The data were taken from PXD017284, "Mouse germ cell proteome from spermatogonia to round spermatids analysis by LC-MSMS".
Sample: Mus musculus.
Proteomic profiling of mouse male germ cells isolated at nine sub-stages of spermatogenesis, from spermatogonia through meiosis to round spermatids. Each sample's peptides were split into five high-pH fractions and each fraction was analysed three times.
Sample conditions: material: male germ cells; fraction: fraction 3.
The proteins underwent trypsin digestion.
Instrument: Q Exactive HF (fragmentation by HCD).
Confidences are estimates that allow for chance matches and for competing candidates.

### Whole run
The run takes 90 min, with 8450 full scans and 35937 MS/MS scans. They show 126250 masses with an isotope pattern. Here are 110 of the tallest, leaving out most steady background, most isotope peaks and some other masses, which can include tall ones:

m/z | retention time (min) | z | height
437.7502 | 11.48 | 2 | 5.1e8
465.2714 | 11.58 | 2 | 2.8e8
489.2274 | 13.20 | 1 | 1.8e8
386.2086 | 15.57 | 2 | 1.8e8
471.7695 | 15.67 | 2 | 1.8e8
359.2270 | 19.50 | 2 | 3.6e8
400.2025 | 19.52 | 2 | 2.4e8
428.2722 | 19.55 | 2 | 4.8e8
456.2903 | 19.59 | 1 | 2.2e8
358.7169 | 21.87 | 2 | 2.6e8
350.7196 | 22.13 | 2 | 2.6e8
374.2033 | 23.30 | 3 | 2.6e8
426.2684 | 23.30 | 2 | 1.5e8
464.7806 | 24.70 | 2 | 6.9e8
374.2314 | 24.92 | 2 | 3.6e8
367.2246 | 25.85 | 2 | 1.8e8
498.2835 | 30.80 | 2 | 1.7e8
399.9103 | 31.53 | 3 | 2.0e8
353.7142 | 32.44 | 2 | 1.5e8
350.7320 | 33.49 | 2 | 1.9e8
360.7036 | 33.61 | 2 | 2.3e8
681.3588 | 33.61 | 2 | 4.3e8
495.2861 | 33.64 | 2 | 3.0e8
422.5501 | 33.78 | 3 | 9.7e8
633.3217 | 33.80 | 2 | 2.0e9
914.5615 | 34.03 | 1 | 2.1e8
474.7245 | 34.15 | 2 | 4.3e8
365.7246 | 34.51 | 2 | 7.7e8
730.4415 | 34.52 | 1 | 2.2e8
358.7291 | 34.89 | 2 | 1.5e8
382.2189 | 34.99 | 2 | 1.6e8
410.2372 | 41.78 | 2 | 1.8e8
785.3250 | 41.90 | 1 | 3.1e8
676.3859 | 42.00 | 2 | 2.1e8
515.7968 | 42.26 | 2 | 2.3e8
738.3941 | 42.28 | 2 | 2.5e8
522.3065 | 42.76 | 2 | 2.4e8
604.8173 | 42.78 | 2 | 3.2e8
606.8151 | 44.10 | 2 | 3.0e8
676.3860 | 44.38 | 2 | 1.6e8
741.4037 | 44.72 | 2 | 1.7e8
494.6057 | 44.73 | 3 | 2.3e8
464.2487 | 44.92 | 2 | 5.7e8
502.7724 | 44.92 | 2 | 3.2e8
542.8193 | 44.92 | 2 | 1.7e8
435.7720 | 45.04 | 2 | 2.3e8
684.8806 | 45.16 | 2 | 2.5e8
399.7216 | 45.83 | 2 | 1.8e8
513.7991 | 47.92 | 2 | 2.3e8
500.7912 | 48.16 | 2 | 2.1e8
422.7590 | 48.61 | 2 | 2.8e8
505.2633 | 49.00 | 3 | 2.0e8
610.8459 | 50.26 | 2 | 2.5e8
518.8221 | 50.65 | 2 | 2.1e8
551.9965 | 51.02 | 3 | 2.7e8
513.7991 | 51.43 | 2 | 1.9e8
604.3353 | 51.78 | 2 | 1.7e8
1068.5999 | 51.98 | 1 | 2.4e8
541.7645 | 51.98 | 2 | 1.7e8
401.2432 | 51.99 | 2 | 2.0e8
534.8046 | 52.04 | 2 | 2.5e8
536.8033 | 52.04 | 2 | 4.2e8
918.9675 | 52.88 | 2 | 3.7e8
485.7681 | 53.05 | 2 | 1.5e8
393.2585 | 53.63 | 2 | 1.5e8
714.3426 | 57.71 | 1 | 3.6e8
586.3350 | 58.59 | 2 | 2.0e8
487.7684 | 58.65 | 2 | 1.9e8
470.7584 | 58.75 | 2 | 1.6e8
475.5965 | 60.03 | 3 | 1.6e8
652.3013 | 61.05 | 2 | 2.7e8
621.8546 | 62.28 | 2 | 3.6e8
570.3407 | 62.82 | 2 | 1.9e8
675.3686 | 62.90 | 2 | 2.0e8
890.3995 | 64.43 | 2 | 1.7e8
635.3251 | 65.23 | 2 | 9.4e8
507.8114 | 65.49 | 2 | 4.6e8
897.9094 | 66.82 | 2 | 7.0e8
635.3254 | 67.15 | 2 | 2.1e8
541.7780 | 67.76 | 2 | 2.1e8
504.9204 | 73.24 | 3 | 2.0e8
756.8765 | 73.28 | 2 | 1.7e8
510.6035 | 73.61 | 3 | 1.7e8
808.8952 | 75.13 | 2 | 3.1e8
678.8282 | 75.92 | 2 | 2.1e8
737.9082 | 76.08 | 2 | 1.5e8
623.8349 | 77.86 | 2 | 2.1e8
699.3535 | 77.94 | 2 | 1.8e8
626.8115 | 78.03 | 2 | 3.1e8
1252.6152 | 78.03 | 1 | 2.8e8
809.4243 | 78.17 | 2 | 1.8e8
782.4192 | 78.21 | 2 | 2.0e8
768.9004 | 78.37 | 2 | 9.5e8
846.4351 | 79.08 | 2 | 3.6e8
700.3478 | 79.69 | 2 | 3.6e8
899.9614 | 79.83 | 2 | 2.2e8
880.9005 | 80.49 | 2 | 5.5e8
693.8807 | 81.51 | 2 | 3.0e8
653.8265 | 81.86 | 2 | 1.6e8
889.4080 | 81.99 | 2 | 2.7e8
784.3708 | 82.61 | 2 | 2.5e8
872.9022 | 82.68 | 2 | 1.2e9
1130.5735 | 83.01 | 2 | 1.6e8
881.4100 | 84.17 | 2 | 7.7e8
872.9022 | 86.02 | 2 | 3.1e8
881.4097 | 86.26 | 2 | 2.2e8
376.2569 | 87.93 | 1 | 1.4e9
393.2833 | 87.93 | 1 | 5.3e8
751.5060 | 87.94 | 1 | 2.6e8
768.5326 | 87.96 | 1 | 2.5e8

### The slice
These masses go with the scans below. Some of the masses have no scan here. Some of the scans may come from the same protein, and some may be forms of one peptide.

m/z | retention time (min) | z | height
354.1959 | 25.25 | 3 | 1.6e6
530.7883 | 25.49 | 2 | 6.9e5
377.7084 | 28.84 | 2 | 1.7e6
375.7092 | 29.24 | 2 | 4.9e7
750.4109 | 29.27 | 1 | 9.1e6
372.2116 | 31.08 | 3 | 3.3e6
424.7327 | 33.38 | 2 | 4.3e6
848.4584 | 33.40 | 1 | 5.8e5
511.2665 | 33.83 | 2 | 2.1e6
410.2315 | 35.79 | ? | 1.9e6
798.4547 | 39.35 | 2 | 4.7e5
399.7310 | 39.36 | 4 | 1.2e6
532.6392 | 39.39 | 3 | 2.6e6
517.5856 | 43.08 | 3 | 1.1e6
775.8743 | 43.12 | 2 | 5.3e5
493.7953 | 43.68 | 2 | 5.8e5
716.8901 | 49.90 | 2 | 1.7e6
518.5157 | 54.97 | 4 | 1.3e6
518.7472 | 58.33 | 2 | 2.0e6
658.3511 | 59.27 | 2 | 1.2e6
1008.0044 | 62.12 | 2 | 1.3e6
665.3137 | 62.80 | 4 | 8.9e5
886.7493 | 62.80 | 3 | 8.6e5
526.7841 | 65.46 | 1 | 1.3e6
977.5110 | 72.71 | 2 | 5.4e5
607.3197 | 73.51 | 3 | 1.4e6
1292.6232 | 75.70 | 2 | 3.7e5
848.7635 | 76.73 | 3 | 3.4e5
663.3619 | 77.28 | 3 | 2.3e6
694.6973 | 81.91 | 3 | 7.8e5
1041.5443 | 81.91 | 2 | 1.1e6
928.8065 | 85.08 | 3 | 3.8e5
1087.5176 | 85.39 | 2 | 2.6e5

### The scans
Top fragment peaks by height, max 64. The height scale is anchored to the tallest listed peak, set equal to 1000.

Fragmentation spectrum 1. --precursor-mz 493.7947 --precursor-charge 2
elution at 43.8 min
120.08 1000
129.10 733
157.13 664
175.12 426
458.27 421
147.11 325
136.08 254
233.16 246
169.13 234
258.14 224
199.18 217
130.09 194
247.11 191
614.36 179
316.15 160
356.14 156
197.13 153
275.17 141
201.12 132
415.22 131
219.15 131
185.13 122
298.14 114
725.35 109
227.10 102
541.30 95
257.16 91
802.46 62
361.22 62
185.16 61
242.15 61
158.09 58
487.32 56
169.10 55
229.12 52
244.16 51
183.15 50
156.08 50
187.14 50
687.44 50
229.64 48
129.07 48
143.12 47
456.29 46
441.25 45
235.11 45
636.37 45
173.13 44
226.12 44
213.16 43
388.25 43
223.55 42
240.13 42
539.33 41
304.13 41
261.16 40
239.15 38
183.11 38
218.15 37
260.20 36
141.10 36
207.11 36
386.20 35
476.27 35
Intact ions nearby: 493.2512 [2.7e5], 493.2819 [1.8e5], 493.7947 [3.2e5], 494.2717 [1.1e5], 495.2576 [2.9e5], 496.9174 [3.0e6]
Assigned peaks:
y1	147.11
y2	275.17
y3	388.25
y4	487.32
y4++	244.16
y6	687.44
y7	802.46
b2	185.13
y1-H2O	129.10
y1-NH3	130.09
y2-H2O	257.16
y2-NH3	258.14
a2	157.13
internal IDS-H2O	298.14
internal IDS	316.15
internal DSIV	415.22
Best hit: AIDSIVIQK
Conf.: secure, 99%
Competing matches: nothing close
Source protein: ABC-type oligopeptide transporter ABCB9 (Abcb9, Q9JJ59)

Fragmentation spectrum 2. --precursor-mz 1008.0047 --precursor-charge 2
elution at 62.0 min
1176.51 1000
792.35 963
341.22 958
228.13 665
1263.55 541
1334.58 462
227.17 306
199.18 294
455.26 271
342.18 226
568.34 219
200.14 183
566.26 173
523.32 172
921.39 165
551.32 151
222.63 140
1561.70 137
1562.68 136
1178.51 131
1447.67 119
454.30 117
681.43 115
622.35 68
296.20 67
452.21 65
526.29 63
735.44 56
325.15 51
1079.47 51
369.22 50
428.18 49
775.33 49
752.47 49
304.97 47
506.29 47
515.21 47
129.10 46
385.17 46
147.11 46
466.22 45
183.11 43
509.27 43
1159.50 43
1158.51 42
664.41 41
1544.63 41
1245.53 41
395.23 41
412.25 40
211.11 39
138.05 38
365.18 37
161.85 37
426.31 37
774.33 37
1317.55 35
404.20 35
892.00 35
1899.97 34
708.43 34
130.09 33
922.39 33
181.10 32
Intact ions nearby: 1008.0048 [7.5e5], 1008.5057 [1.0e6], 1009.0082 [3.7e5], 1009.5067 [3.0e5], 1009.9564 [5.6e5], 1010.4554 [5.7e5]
Assigned peaks:
y1	147.11
y3	365.18
y4	452.21
y5	566.26
y7	792.35
y8	921.39
y10	1079.47
y11	1176.51
y12	1263.55
y13	1334.58
y14	1447.67
y15	1561.70
b2	227.17
b3	341.22
b4	454.30
b5	568.34
b6	681.43
b7	752.47
y1-H2O	129.10
y1-NH3	130.09
y7-H2O	774.33
y7-NH3	775.33
y11-H2O	1158.51
y11-NH3	1159.50
y12-H2O	1245.53
y13-NH3	1317.55
b5-NH3	551.32
b6-NH3	664.41
b7-NH3	735.44
a2	199.18
a4	426.31
internal IN-CO	200.14
internal IN	228.13
internal NLN	342.18
internal PASE	385.17
internal LNLA	412.25
internal PENS	428.18
internal INLN	455.26
Best hit: IINLNLASPASEPENSSMK
Conf.: secure, 99%
Competing matches: nothing close
Source protein: MORC family CW-type zinc finger protein 3 (Morc3, F7BJB9)

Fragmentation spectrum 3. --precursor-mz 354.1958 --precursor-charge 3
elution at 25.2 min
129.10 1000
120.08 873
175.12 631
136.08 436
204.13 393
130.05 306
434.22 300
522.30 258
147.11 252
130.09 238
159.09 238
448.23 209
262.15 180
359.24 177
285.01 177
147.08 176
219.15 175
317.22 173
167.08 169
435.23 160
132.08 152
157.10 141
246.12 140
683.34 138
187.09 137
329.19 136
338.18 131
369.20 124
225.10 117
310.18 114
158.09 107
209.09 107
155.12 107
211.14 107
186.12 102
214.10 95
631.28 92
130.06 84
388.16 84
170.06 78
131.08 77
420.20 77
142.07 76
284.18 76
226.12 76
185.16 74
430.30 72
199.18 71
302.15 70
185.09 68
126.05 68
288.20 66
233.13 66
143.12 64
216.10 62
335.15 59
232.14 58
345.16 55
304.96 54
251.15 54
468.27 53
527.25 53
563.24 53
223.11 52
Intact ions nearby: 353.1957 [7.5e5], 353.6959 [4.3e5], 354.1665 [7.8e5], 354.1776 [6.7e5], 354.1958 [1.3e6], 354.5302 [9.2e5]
Assigned peaks:
y1	147.11
y2	204.13
y3	317.22
y4	430.30
y5++	284.18
b5	631.28
y1-H2O	129.10
y1-NH3	130.09
y2-H2O	186.12
b2-H2O	226.12
Imm-Y	136.08
Best hit: DKYSHLIGK
Conf.: secure, 99%
Competing matches: nothing close
Source protein: Sperm-associated antigen 7 (Spag7, Q7TNE3)

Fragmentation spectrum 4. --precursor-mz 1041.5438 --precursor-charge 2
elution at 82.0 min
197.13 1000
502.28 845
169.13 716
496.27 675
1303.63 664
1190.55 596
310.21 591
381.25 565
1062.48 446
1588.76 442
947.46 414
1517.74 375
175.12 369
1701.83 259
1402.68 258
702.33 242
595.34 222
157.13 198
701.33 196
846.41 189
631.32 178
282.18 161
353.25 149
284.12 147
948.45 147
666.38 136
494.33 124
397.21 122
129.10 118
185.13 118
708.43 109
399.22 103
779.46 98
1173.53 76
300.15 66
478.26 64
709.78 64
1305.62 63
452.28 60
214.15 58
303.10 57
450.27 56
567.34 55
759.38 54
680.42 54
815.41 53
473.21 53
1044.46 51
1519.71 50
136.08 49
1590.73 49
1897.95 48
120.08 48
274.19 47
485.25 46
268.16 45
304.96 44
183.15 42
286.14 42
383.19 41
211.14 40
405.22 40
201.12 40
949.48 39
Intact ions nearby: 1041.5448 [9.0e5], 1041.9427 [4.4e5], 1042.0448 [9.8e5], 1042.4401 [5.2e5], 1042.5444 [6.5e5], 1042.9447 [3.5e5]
Assigned peaks:
y1	175.12
y2	274.19
y3	405.22
y4	502.28
y5	631.32
y6	759.38
y7	846.41
y8	947.46
y9	1062.48
y10	1190.55
y11	1303.63
y12	1402.68
y13	1517.74
y14	1588.76
y15	1701.83
y17	1897.95
y17++	949.48
b2	185.13
b3	282.18
b4	381.25
b5	494.33
b8	779.46
y4-NH3	485.25
y9-H2O	1044.46
y10-NH3	1173.53
a2	157.13
a4	353.25
internal PV-CO	169.13
internal IP-CO	183.15
internal PV	197.13
internal IP	211.14
internal ADV	286.14
internal LAD	300.15
internal IPV	310.21
internal VLAD	399.22
internal PVLAD	496.27
internal PVLADV	595.34
Best hit: AIPVLADVLQDTSQEPMVR
Conf.: secure, 99%
Competing matches: nothing close
Source protein: Deoxyhypusine hydroxylase (Dohh, Q99LN9)

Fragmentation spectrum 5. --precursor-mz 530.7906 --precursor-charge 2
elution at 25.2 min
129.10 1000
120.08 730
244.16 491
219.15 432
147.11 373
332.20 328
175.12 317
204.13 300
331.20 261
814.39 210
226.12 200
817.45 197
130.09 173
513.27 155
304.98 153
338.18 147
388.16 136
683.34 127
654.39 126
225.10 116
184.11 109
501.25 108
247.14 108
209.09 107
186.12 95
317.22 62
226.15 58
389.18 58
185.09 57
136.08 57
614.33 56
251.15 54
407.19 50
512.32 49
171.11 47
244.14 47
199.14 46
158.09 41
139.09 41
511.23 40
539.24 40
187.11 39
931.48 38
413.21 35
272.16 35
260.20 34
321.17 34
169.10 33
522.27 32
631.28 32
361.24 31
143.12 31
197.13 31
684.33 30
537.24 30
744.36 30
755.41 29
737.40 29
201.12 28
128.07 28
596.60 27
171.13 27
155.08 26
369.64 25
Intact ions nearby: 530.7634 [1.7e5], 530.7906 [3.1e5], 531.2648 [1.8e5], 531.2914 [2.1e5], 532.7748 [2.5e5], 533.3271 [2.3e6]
The same neutral mass as scan 3, at another charge and at about the same time. The peaks in common include scan 3's b5, y1, y2 and y3.
Assigned peaks:
y1	147.11
y2	204.13
y3	317.22
y6	654.39
y7	817.45
b3	407.19
b5	631.28
b6	744.36
y1-H2O	129.10
y1-NH3	130.09
y2-H2O	186.12
y2-NH3	187.11
b2-H2O	226.12
b3-H2O	389.18
precursor-NH3++	522.27
internal SHL	338.18
internal YSH	388.16
internal YSHL	501.25
Imm-Y	136.08
Best hit: DKYSHLIGK
Conf.: secure, 99%
Competing matches: nothing close
Source protein: Sperm-associated antigen 7 (Spag7, Q7TNE3)

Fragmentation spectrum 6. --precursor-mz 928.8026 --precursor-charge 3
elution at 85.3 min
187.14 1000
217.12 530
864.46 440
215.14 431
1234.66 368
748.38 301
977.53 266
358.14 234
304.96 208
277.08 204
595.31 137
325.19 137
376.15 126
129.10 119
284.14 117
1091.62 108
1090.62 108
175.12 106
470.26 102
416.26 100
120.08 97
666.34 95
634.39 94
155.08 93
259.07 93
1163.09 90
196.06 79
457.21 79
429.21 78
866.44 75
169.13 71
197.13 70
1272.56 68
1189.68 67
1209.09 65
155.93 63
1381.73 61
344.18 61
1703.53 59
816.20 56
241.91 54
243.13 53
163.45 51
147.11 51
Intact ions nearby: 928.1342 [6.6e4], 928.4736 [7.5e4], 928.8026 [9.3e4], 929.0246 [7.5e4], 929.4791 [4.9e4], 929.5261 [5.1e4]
Assigned peaks:
y1	175.12
y3	416.26
y7	864.46
y8	977.53
y9	1090.62
y10	1189.68
b2	215.14
b3	344.18
b2-H2O	197.13
a2	187.14
internal LE	243.13
internal PW	284.14
internal LDQL	470.26
Imm-F	120.08
y9 iso1	1091.62
Best hit: TLEDPWTGSESDKFVLLGYLDQLR as its M+2 isotope
Conf.: probable, 90%
Competing matches: nothing close
Source protein: DnaJ homolog subfamily C member 16 (Dnajc16, Q80TN4)

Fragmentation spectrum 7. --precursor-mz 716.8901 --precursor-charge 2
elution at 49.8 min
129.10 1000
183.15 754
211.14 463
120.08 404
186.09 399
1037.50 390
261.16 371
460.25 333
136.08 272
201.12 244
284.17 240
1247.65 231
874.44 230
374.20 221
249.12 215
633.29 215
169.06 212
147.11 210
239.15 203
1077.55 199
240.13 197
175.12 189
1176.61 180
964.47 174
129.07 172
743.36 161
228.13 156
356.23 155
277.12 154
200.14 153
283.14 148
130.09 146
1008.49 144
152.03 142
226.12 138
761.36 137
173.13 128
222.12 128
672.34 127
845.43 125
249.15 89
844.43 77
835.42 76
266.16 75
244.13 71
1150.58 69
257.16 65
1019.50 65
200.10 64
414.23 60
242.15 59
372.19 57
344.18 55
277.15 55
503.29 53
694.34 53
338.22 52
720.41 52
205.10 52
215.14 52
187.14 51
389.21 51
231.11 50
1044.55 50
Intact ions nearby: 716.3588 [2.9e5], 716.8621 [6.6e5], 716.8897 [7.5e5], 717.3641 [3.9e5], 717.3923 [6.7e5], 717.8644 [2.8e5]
Assigned peaks:
y1	147.11
y2	261.16
y3	389.21
y4	460.25
y6	720.41
y7	835.42
y8	964.47
y9	1077.55
y10	1176.61
b2	257.16
b3	356.23
y1-H2O	129.10
y1-NH3	130.09
y2-NH3	244.13
y3-NH3	372.19
b2-H2O	239.15
b2-NH3	240.13
b3-H2O	338.22
Imm-F	120.08
Best hit: KQVIEDFIAQNK
Conf.: secure, 99%
Competing matches: nothing close
Source protein: DnaJ homolog subfamily C member 16 (Dnajc16, Q80TN4)

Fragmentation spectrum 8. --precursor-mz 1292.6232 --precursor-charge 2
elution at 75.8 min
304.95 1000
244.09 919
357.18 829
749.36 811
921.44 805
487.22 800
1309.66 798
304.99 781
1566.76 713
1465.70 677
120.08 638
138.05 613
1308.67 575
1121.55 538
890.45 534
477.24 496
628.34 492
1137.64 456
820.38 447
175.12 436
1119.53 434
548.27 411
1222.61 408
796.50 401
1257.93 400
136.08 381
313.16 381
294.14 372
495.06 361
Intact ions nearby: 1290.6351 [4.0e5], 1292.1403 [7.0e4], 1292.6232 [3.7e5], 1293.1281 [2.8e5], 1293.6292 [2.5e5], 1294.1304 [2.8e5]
Assigned peaks:
y4	477.24
y5	548.27
y8	749.36
y9	820.38
y10	921.44
y12	1121.55
y13	1222.61
y16	1465.70
y17	1566.76
b2	244.09
b3	357.18
b10	1119.53
b4-NH3	487.22
Imm-F	120.08
Best hit: QDLFAVDTQTGSVTSLTAGGSAGSWK
Conf.: probable, 90%
Competing matches: nothing close
Source protein: Acylamino-acid-releasing enzyme (Apeh, Q8R146)

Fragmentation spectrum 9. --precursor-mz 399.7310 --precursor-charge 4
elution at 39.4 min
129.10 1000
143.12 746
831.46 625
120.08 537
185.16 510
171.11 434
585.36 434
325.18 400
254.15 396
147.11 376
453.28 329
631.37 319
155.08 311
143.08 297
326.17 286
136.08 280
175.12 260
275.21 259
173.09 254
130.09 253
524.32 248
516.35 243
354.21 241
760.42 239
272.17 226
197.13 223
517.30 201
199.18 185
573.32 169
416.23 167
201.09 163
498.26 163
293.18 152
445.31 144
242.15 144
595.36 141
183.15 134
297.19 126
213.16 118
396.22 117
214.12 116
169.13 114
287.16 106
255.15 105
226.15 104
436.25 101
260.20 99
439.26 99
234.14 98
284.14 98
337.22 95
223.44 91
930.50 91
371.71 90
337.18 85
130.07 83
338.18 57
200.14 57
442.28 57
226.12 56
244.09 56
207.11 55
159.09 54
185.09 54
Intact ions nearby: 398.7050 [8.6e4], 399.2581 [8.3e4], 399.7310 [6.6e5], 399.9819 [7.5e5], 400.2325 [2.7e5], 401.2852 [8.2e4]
Assigned peaks:
y1	147.11
y2	275.21
y4	445.31
y5	516.35
y6	631.37
y7	760.42
y7+++	254.15
y8	831.46
y8++	416.23
b2	200.14
b3	297.19
b4	354.21
b5	453.28
b6	524.32
b7	595.36
y1-H2O	129.10
y1-NH3	130.09
y7-H2O++	371.71
b4-NH3	337.18
b5-NH3	436.25
b8-NH3++	325.18
internal AAA	214.12
internal APG	226.12
internal VAA	242.15
internal DAG	244.09
internal PGVAA	396.22
Best hit: KAPGVAAAVAEDAGLKK
Conf.: secure, 99%
Competing matches: nothing close
Source protein: DCN1-like protein 5 (Dcun1d5, Q9CXV9)

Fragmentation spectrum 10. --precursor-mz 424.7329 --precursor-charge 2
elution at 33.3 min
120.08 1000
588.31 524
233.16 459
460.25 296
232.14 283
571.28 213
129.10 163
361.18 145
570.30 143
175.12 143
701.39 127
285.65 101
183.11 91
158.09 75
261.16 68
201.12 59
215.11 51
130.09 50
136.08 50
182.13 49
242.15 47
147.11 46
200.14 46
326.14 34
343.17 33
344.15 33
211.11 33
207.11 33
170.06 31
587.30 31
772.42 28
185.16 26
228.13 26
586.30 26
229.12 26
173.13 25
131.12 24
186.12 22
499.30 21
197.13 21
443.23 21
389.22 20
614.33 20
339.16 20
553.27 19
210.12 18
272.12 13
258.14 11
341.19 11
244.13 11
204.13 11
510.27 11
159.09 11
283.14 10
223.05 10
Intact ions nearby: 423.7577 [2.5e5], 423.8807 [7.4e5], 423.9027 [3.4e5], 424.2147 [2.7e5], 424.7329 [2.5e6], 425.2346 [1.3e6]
Assigned peaks:
y1	175.12
y2	232.14
y3	361.18
y4	460.25
y5	588.31
y6	701.39
b2	261.16
b3	389.22
y1-NH3	158.09
y2-NH3	215.11
y3-H2O	343.17
y3-NH3	344.15
y4-NH3	443.23
y5-H2O	570.30
y5-NH3	571.28
y5-H2O++	285.65
a2	233.16
internal QV-CO	200.14
internal VE-CO	201.12
internal VE-H2O	211.11
internal QV	228.13
internal VE	229.12
internal LQ	242.15
Imm-F	120.08
Best hit: FLQVEGR
Conf.: secure, 99%
Competing matches: nothing close
Source protein: DNA topoisomerase 3-beta-1 (Top3b, Q9Z321)

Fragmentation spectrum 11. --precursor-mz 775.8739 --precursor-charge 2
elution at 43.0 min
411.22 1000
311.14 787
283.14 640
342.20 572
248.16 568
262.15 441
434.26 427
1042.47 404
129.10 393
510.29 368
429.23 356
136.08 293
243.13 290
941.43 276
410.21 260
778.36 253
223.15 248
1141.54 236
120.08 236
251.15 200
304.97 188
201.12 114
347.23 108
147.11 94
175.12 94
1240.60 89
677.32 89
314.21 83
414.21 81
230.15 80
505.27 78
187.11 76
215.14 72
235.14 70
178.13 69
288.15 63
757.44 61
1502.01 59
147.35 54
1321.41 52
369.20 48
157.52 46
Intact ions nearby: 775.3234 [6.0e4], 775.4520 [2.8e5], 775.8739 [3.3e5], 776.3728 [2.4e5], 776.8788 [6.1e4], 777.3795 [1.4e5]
Assigned peaks:
y1	175.12
y2	262.15
y4	505.27
y6	677.32
y7	778.36
y8	941.43
y9	1042.47
y10	1141.54
y11	1240.60
b2	311.14
b3	410.21
a2	283.14
internal VT	201.12
Imm-F	120.08
Imm-Y	136.08
Best hit: FYVVTYTGDKDSR
Conf.: secure, 99%
Competing matches: nothing close
Source protein: a variant or close relative of Chromodomain-helicase-DNA-binding protein 4 (Chd4, Q6PDQ2)

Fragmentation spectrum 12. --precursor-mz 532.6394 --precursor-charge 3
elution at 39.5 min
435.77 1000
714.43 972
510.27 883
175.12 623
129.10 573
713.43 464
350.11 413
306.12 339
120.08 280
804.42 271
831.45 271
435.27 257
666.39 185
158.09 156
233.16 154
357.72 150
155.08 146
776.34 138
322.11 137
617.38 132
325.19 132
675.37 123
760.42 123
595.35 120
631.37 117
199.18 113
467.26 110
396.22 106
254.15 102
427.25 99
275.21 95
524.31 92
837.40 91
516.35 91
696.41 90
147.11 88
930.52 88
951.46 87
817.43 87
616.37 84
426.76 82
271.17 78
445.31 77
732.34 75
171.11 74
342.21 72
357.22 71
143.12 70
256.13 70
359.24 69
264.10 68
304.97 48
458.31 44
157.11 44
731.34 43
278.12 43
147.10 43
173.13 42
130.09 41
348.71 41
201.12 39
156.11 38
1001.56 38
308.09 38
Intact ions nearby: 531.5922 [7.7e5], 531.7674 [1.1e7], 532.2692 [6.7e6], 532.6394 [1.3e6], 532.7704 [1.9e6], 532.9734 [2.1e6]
Same neutral mass as scan 9, in a different charge state and at about the same time. Shared peaks include that scan's b7, y1, y2, y4, y5, y6, y7 and y8.
Assigned peaks:
y1	147.11
y2	275.21
y4	445.31
y5	516.35
y6	631.37
y7	760.42
y8	831.45
y9	930.52
y10	1001.56
b6	524.31
b7	595.35
b8	666.39
y1-H2O	129.10
y1-NH3	130.09
b5-H2O	435.27
b6-NH3++	254.15
b8-NH3++	325.19
Best hit: KAPGVAAAVAEDAGLKK
Conf.: secure, 99%
Competing matches: nothing close
Source protein: DCN1-like protein 5 (Dcun1d5, Q9CXV9)

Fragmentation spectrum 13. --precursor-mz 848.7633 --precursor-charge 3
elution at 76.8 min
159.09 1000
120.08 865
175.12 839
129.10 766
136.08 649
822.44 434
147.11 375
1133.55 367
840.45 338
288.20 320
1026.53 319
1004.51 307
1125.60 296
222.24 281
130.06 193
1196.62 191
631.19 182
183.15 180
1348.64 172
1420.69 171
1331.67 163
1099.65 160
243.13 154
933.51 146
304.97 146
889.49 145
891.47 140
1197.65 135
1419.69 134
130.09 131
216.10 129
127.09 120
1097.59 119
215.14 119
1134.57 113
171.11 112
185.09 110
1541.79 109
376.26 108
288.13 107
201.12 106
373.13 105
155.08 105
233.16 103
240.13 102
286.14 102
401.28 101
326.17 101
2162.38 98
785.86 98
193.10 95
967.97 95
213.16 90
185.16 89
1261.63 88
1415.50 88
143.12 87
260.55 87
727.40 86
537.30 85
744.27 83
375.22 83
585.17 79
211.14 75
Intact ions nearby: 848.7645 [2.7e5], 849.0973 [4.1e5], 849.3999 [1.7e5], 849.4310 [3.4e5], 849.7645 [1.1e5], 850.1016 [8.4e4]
Assigned peaks:
y1	175.12
y2	288.20
y3	401.28
y7	889.49
y8	1004.51
y9	1133.55
y10	1261.63
y11	1348.64
y12	1419.69
b8	840.45
b9	1026.53
b10	1125.60
b11	1196.62
b8-H2O	822.44
a10	1097.59
internal QED	373.13
Imm-W	159.09
y12 iso1	1420.69
Best hit: RPLGDSLTWVASQEDTNC(cam)ILLR
Conf.: secure, 99%
Competing matches: nothing close
Source protein: Protein Mis18-alpha (Mis18a, Q9CZJ6)

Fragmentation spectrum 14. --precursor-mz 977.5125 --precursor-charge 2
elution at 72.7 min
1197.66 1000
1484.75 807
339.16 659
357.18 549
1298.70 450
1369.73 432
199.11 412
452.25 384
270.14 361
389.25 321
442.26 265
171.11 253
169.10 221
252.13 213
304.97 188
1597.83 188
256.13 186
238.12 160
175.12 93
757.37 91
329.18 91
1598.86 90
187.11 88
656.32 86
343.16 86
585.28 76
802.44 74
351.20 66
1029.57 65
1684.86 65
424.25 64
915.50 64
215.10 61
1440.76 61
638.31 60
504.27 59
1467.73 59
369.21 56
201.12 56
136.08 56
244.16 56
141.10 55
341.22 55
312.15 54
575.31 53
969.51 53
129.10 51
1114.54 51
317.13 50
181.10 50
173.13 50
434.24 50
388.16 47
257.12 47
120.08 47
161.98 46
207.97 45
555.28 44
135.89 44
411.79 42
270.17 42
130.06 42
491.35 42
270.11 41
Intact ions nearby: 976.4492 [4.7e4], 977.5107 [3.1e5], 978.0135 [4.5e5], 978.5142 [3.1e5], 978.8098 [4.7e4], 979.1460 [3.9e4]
Assigned peaks:
y1	175.12
y3	389.25
y4	504.27
y5	575.31
y7	802.44
y9	1029.57
y11	1197.66
y12	1298.70
y13	1369.73
y14	1484.75
y15	1597.83
y16	1684.86
b2	199.11
b3	270.14
b4	357.18
b6	585.28
b7	656.32
b8	757.37
y14-NH3	1467.73
b2-H2O	181.10
b3-H2O	252.13
b4-H2O	339.16
b5-H2O	452.25
b7-H2O	638.31
a2	171.11
a4	329.18
internal PA-CO	141.10
internal PA	169.10
internal SI-CO	173.13
internal SI	201.12
internal PAS-H2O	238.12
internal PAS	256.13
internal INL	341.22
internal PASI	369.21
internal PASIN(deam)A	555.28
Best hit: TPASIN(deam)ATPANINLADLTR
Conf.: secure, 99%
Competing matches: nothing close
Source protein: Transcription elongation factor SPT6 (Supt6h, Q62383)

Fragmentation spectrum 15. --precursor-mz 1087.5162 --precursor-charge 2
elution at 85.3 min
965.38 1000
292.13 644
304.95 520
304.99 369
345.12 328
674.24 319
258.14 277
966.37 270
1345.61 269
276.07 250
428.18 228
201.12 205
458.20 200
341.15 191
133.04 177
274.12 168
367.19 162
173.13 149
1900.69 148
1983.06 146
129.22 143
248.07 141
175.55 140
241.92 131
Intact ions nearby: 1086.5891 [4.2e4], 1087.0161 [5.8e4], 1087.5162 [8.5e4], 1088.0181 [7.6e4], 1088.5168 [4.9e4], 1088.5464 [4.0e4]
Assigned peaks:
y2	292.13
y8	965.38
y12	1345.61
b2	201.12
b3	258.14
y2-H2O	274.12
a2	173.13
internal PEN	341.15
internal PSC(cam)	345.12
internal PENS	428.18
internal LPSC(cam)	458.20
internal PENSMD	674.24
Imm-C(cam)	133.04
Best hit: SLGLPSC(cam)IPGLLPENSMDC(cam)I as its M+1 isotope
Conf.: probable, 90%
Competing matches: nothing close
Source protein: Histone chaperone ASF1B (Asf1b, Q9DAP7)

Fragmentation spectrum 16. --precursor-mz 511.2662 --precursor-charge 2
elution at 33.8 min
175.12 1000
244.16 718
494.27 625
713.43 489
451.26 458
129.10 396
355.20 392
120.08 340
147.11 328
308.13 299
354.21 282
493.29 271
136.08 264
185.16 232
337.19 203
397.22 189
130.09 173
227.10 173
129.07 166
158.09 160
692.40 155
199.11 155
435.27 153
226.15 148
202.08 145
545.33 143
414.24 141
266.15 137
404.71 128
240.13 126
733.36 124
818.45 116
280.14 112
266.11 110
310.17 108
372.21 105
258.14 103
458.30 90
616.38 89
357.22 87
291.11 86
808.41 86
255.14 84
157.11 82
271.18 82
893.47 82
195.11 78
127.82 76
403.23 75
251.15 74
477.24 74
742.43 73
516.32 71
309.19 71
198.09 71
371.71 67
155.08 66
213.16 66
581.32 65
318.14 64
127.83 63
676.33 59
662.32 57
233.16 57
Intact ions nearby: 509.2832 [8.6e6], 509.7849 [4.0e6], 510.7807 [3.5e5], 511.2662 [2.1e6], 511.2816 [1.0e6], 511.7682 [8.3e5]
Assigned peaks:
y1	147.11
y2	244.16
y4	458.30
y5	545.33
y6	692.40
y8	893.47
b2	129.07
y1-H2O	129.10
y1-NH3	130.09
y2-H2O	226.15
b3-H2O	198.09
Imm-F	120.08
Best hit: GASNFSTLPK
Conf.: secure, 99%
Competing matches: nothing close
Source protein: Ubiquitin carboxyl-terminal hydrolase 15 (Usp15, Q8R5H1)

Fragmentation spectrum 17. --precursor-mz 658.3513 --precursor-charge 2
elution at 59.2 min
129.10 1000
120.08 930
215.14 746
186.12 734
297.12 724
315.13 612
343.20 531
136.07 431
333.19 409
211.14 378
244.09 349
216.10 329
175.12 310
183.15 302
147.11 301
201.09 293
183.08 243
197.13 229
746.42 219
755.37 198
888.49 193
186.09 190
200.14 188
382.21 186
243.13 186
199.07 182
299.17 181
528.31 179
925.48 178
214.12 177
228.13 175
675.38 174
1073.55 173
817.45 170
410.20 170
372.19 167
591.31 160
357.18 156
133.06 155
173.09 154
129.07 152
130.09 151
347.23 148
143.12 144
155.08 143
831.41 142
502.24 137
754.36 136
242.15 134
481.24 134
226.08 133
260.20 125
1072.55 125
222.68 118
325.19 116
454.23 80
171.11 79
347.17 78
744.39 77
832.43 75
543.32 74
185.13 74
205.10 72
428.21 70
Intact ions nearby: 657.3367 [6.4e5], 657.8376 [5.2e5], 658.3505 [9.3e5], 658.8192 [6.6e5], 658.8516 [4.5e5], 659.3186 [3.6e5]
Assigned peaks:
y1	133.06
y3	343.20
y5	528.31
y6	675.38
y7	746.42
y8	817.45
y9	888.49
b2	201.09
b3	315.13
b4	428.21
y2-H2O	228.13
y3-H2O	325.19
b2-H2O	183.08
b3-H2O	297.12
b4-H2O	410.20
b5-H2O	481.24
a2	173.09
internal AAA	214.12
internal ANL	299.17
internal FGK	333.19
internal AAFG	347.17
Imm-F	120.08
Best hit: EANLAAAFGKPIN
Conf.: secure, 99%
Competing matches: nothing close
Source protein: Dihydrolipoyl dehydrogenase, mitochondrial (Dld, O08749)

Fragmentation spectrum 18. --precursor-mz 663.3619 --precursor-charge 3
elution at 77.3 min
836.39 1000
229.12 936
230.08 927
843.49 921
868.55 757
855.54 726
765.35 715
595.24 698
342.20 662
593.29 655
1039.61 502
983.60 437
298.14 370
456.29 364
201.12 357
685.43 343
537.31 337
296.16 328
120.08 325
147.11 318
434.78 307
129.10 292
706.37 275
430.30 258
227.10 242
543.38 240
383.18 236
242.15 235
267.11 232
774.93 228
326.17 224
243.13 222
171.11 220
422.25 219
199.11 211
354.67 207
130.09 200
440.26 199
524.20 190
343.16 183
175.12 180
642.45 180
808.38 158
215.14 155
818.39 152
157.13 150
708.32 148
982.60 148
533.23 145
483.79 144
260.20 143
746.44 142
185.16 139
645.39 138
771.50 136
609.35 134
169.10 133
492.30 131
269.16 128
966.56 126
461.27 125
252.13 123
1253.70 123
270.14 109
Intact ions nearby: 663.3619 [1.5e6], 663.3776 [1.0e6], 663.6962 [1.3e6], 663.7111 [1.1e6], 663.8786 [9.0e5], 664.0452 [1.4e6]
Assigned peaks:
y1	147.11
y2	260.20
y4	430.30
y5	543.38
y6	642.45
y7	771.50
y8	868.55
y8++	434.78
y9	982.60
y10	1039.61
b2	267.11
b5	524.20
b6	595.24
b7++	354.67
b8	765.35
b8++	383.18
b9	836.39
y1-H2O	129.10
y1-NH3	130.09
internal ALG	242.15
internal PEV	326.17
internal PEVLGL	609.35
Best hit: HEAGEALGAIGNPEVLGLLK
Conf.: secure, 99%
Competing matches: nothing close
Source protein: Deoxyhypusine hydroxylase (Dohh, Q99LN9)
Likely also present: VELVPPTPAEIPTAIQSVK (3+), giving b2 229.12, b3 342.20, y4 461.27, y6 645.39, y7 746.44, y8 843.49, y12 1253.70

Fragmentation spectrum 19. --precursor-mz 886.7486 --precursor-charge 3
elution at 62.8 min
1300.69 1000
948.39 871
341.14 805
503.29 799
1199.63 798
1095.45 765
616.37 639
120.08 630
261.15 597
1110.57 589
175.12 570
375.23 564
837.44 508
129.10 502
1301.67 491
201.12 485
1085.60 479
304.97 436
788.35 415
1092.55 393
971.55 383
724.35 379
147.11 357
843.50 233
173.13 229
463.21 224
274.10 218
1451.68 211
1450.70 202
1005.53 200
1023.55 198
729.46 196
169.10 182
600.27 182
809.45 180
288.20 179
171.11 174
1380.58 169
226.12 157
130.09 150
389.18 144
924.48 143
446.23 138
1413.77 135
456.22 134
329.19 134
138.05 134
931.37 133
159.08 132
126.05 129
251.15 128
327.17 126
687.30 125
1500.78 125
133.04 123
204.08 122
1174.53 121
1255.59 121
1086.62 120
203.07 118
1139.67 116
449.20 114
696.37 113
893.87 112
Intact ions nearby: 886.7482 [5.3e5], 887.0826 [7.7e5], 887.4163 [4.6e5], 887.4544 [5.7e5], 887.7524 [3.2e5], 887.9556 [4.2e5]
Assigned peaks:
y1	147.11
y2	261.15
y4	463.21
y5	600.27
y6	687.30
y7	788.35
y8	948.39
y9	1095.45
y12	1380.58
b2	171.11
b7	724.35
b8	837.44
b9	924.48
b10	1023.55
b11	1110.57
b15	1450.70
y1-H2O	129.10
y1-NH3	130.09
y8-NH3	931.37
b4-H2O	327.17
b10-H2O	1005.53
b11-H2O	1092.55
a7	696.37
a8	809.45
internal PAG	226.12
internal PAGD	341.14
Imm-F	120.08
Imm-C(cam)	133.04
Best hit: LGSSIEHISVSPAGDLFC(cam)TSHSDNK
Conf.: secure, 99%
Competing matches: nothing close
Source protein: WD repeat-containing protein 75 (Wdr75, Q3U821)

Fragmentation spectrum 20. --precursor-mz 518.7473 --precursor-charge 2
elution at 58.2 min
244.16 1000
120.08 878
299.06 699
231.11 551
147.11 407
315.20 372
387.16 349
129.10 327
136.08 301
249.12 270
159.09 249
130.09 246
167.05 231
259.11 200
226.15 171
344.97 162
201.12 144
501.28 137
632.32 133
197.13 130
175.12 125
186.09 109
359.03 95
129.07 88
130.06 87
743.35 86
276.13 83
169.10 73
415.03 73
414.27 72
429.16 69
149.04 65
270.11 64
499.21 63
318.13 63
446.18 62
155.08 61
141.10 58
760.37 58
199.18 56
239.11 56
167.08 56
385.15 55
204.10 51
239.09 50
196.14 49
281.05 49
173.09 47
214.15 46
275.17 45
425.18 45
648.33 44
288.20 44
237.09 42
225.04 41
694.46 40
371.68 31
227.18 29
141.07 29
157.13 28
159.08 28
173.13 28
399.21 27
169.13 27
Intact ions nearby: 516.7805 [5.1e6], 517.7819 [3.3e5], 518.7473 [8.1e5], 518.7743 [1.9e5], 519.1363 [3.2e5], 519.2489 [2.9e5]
Assigned peaks:
y1	147.11
y2	244.16
y3	315.20
y4	501.28
y5	632.32
y6	760.37
y1-H2O	129.10
y1-NH3	130.09
y2-H2O	226.15
y6-NH3	743.35
b2-H2O	259.11
b3-H2O	387.16
a2	249.12
internal AP-CO	141.10
internal AP	169.10
internal FQ	276.13
internal MW	318.13
internal QMW	446.18
Imm-F	120.08
Imm-W	159.09
Best hit: EFQMWAPK
Conf.: secure, 99%
Competing matches: nothing close
Source protein: a variant or close relative of Chromodomain-helicase-DNA-binding protein 4 (Chd4, Q6PDQ2)

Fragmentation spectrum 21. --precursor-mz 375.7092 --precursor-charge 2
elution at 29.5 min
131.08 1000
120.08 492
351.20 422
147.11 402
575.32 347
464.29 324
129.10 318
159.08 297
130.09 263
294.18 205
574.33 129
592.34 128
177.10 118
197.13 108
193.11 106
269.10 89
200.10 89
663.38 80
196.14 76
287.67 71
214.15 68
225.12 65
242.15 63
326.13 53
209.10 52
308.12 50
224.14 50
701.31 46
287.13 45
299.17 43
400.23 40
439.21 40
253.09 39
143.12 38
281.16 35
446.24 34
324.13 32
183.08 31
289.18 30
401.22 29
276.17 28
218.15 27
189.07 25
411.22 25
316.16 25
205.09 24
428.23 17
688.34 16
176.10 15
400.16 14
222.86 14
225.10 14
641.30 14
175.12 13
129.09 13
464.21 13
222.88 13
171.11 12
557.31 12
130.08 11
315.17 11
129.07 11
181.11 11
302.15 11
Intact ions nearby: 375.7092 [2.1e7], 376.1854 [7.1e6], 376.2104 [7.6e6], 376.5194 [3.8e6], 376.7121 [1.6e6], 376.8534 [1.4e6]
Assigned peaks:
y1	147.11
y2	294.18
y3	351.20
y4	464.29
y5	592.34
y6	663.38
b2	159.08
b3	287.13
y1-H2O	129.10
y1-NH3	130.09
y2-H2O	276.17
y5-NH3	575.32
a2	131.08
internal LG-CO	143.12
internal LG	171.11
internal GF-CO	177.10
internal AQ	200.10
internal GF	205.09
internal QL-CO	214.15
internal QL	242.15
internal QLG	299.17
internal QLGF	446.24
Imm-F	120.08
Best hit: SAQLGFK
Conf.: secure, 99%
Competing matches: nothing close
Source protein: Dihydrolipoyl dehydrogenase, mitochondrial (Dld, O08749)
Likely also present: HMGLFDHAAK (3+), giving y2 218.15, b2 269.10, y3 289.18, b3 326.13, b4 439.21, y6 688.34, b6 701.31

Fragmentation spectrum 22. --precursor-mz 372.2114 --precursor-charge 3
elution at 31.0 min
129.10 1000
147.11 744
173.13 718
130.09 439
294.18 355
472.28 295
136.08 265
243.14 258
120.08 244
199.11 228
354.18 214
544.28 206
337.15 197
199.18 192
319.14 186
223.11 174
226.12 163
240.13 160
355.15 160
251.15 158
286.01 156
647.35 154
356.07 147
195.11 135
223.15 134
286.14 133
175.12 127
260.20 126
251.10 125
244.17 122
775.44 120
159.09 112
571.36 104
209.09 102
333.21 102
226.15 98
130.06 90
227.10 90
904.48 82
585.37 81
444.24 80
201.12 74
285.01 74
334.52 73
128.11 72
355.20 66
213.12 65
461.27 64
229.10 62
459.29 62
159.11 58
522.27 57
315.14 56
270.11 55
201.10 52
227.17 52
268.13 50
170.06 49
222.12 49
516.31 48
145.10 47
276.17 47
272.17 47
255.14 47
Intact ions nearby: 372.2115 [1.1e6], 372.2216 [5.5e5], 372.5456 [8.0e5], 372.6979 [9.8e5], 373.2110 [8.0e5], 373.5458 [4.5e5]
Assigned peaks:
y1	147.11
y3	333.21
y4	461.27
y5	647.35
y6	775.44
y7	904.48
y8+++	334.52
y1-H2O	129.10
y1-NH3	130.09
y4-NH3	444.24
Imm-W	159.09
Best hit: LPEKWQSVK
Conf.: secure, 99%
Competing matches: nothing close
Source protein: Ribosomal L1 domain-containing protein 1 (Rsl1d1, Q8BVY0)

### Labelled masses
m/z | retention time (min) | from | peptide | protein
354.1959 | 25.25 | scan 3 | DKYSHLIGK | Spag7
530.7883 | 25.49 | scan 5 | DKYSHLIGK | Spag7
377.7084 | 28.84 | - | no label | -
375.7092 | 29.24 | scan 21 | SAQLGFK | Dld
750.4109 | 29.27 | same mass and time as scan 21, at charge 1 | SAQLGFK | Dld
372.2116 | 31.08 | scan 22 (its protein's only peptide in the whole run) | LPEKWQSVK | Rsl1d1 (rests on one peptide)
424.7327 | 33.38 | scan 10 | FLQVEGR | Top3b
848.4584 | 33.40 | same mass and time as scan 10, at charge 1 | FLQVEGR | Top3b
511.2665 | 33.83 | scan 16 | GASNFSTLPK | Usp15
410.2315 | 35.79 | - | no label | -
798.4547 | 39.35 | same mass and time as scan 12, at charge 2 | KAPGVAAAVAEDAGLKK | Dcun1d5
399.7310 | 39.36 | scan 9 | KAPGVAAAVAEDAGLKK | Dcun1d5
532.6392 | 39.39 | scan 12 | KAPGVAAAVAEDAGLKK | Dcun1d5
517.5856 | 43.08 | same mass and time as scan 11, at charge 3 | FYVVTYTGDKDSR | a variant or close relative of Chd4
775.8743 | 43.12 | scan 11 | FYVVTYTGDKDSR | a variant or close relative of Chd4
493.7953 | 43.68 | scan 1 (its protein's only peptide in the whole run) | AIDSIVIQK | Abcb9 (rests on one peptide)
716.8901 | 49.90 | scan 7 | KQVIEDFIAQNK | Dnajc16
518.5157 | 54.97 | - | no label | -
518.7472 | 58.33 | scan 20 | EFQMWAPK | a variant or close relative of Chd4
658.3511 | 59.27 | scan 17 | EANLAAAFGKPIN | Dld
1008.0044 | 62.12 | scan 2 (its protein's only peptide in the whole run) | IINLNLASPASEPENSSMK | Morc3 (rests on one peptide)
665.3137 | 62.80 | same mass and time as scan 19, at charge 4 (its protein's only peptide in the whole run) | LGSSIEHISVSPAGDLFC(cam)TSHSDNK | Wdr75 (rests on one peptide)
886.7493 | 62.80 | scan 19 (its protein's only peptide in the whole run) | LGSSIEHISVSPAGDLFC(cam)TSHSDNK | Wdr75 (rests on one peptide)
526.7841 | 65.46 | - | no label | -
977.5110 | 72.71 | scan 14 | TPASIN(deam)ATPANINLADLTR | Supt6h
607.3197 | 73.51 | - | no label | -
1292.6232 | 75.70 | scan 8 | QDLFAVDTQTGSVTSLTAGGSAGSWK | Apeh
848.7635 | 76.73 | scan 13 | RPLGDSLTWVASQEDTNC(cam)ILLR | Mis18a
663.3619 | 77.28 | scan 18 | HEAGEALGAIGNPEVLGLLK | Dohh
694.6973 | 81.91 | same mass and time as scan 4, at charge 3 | AIPVLADVLQDTSQEPMVR | Dohh
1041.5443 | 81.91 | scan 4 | AIPVLADVLQDTSQEPMVR | Dohh
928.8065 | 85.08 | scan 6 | TLEDPWTGSESDKFVLLGYLDQLR as its M+2 isotope | Dnajc16
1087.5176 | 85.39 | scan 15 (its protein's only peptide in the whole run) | SLGLPSC(cam)IPGLLPENSMDC(cam)I as its M+1 isotope | Asf1b (rests on one peptide)

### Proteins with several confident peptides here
- Scans 4 and 18: 2 peptides of Deoxyhypusine hydroxylase (Dohh, Q99LN9). These scans cover residues 70-108 of its 302 residues.
- Scans 6 and 7: 2 peptides of DnaJ homolog subfamily C member 16 (Dnajc16, Q80TN4). These scans cover residues 345-356 and 461-484 of its 772 residues.
- Scans 11 and 20: 2 peptides of Chromodomain-helicase-DNA-binding protein 4 (Chd4, Q6PDQ2) or of its close relatives.
- Scans 17 and 21: 2 peptides of Dihydrolipoyl dehydrogenase, mitochondrial (Dld, O08749). These scans cover residues 60-66 and 496-508 of its 509 residues.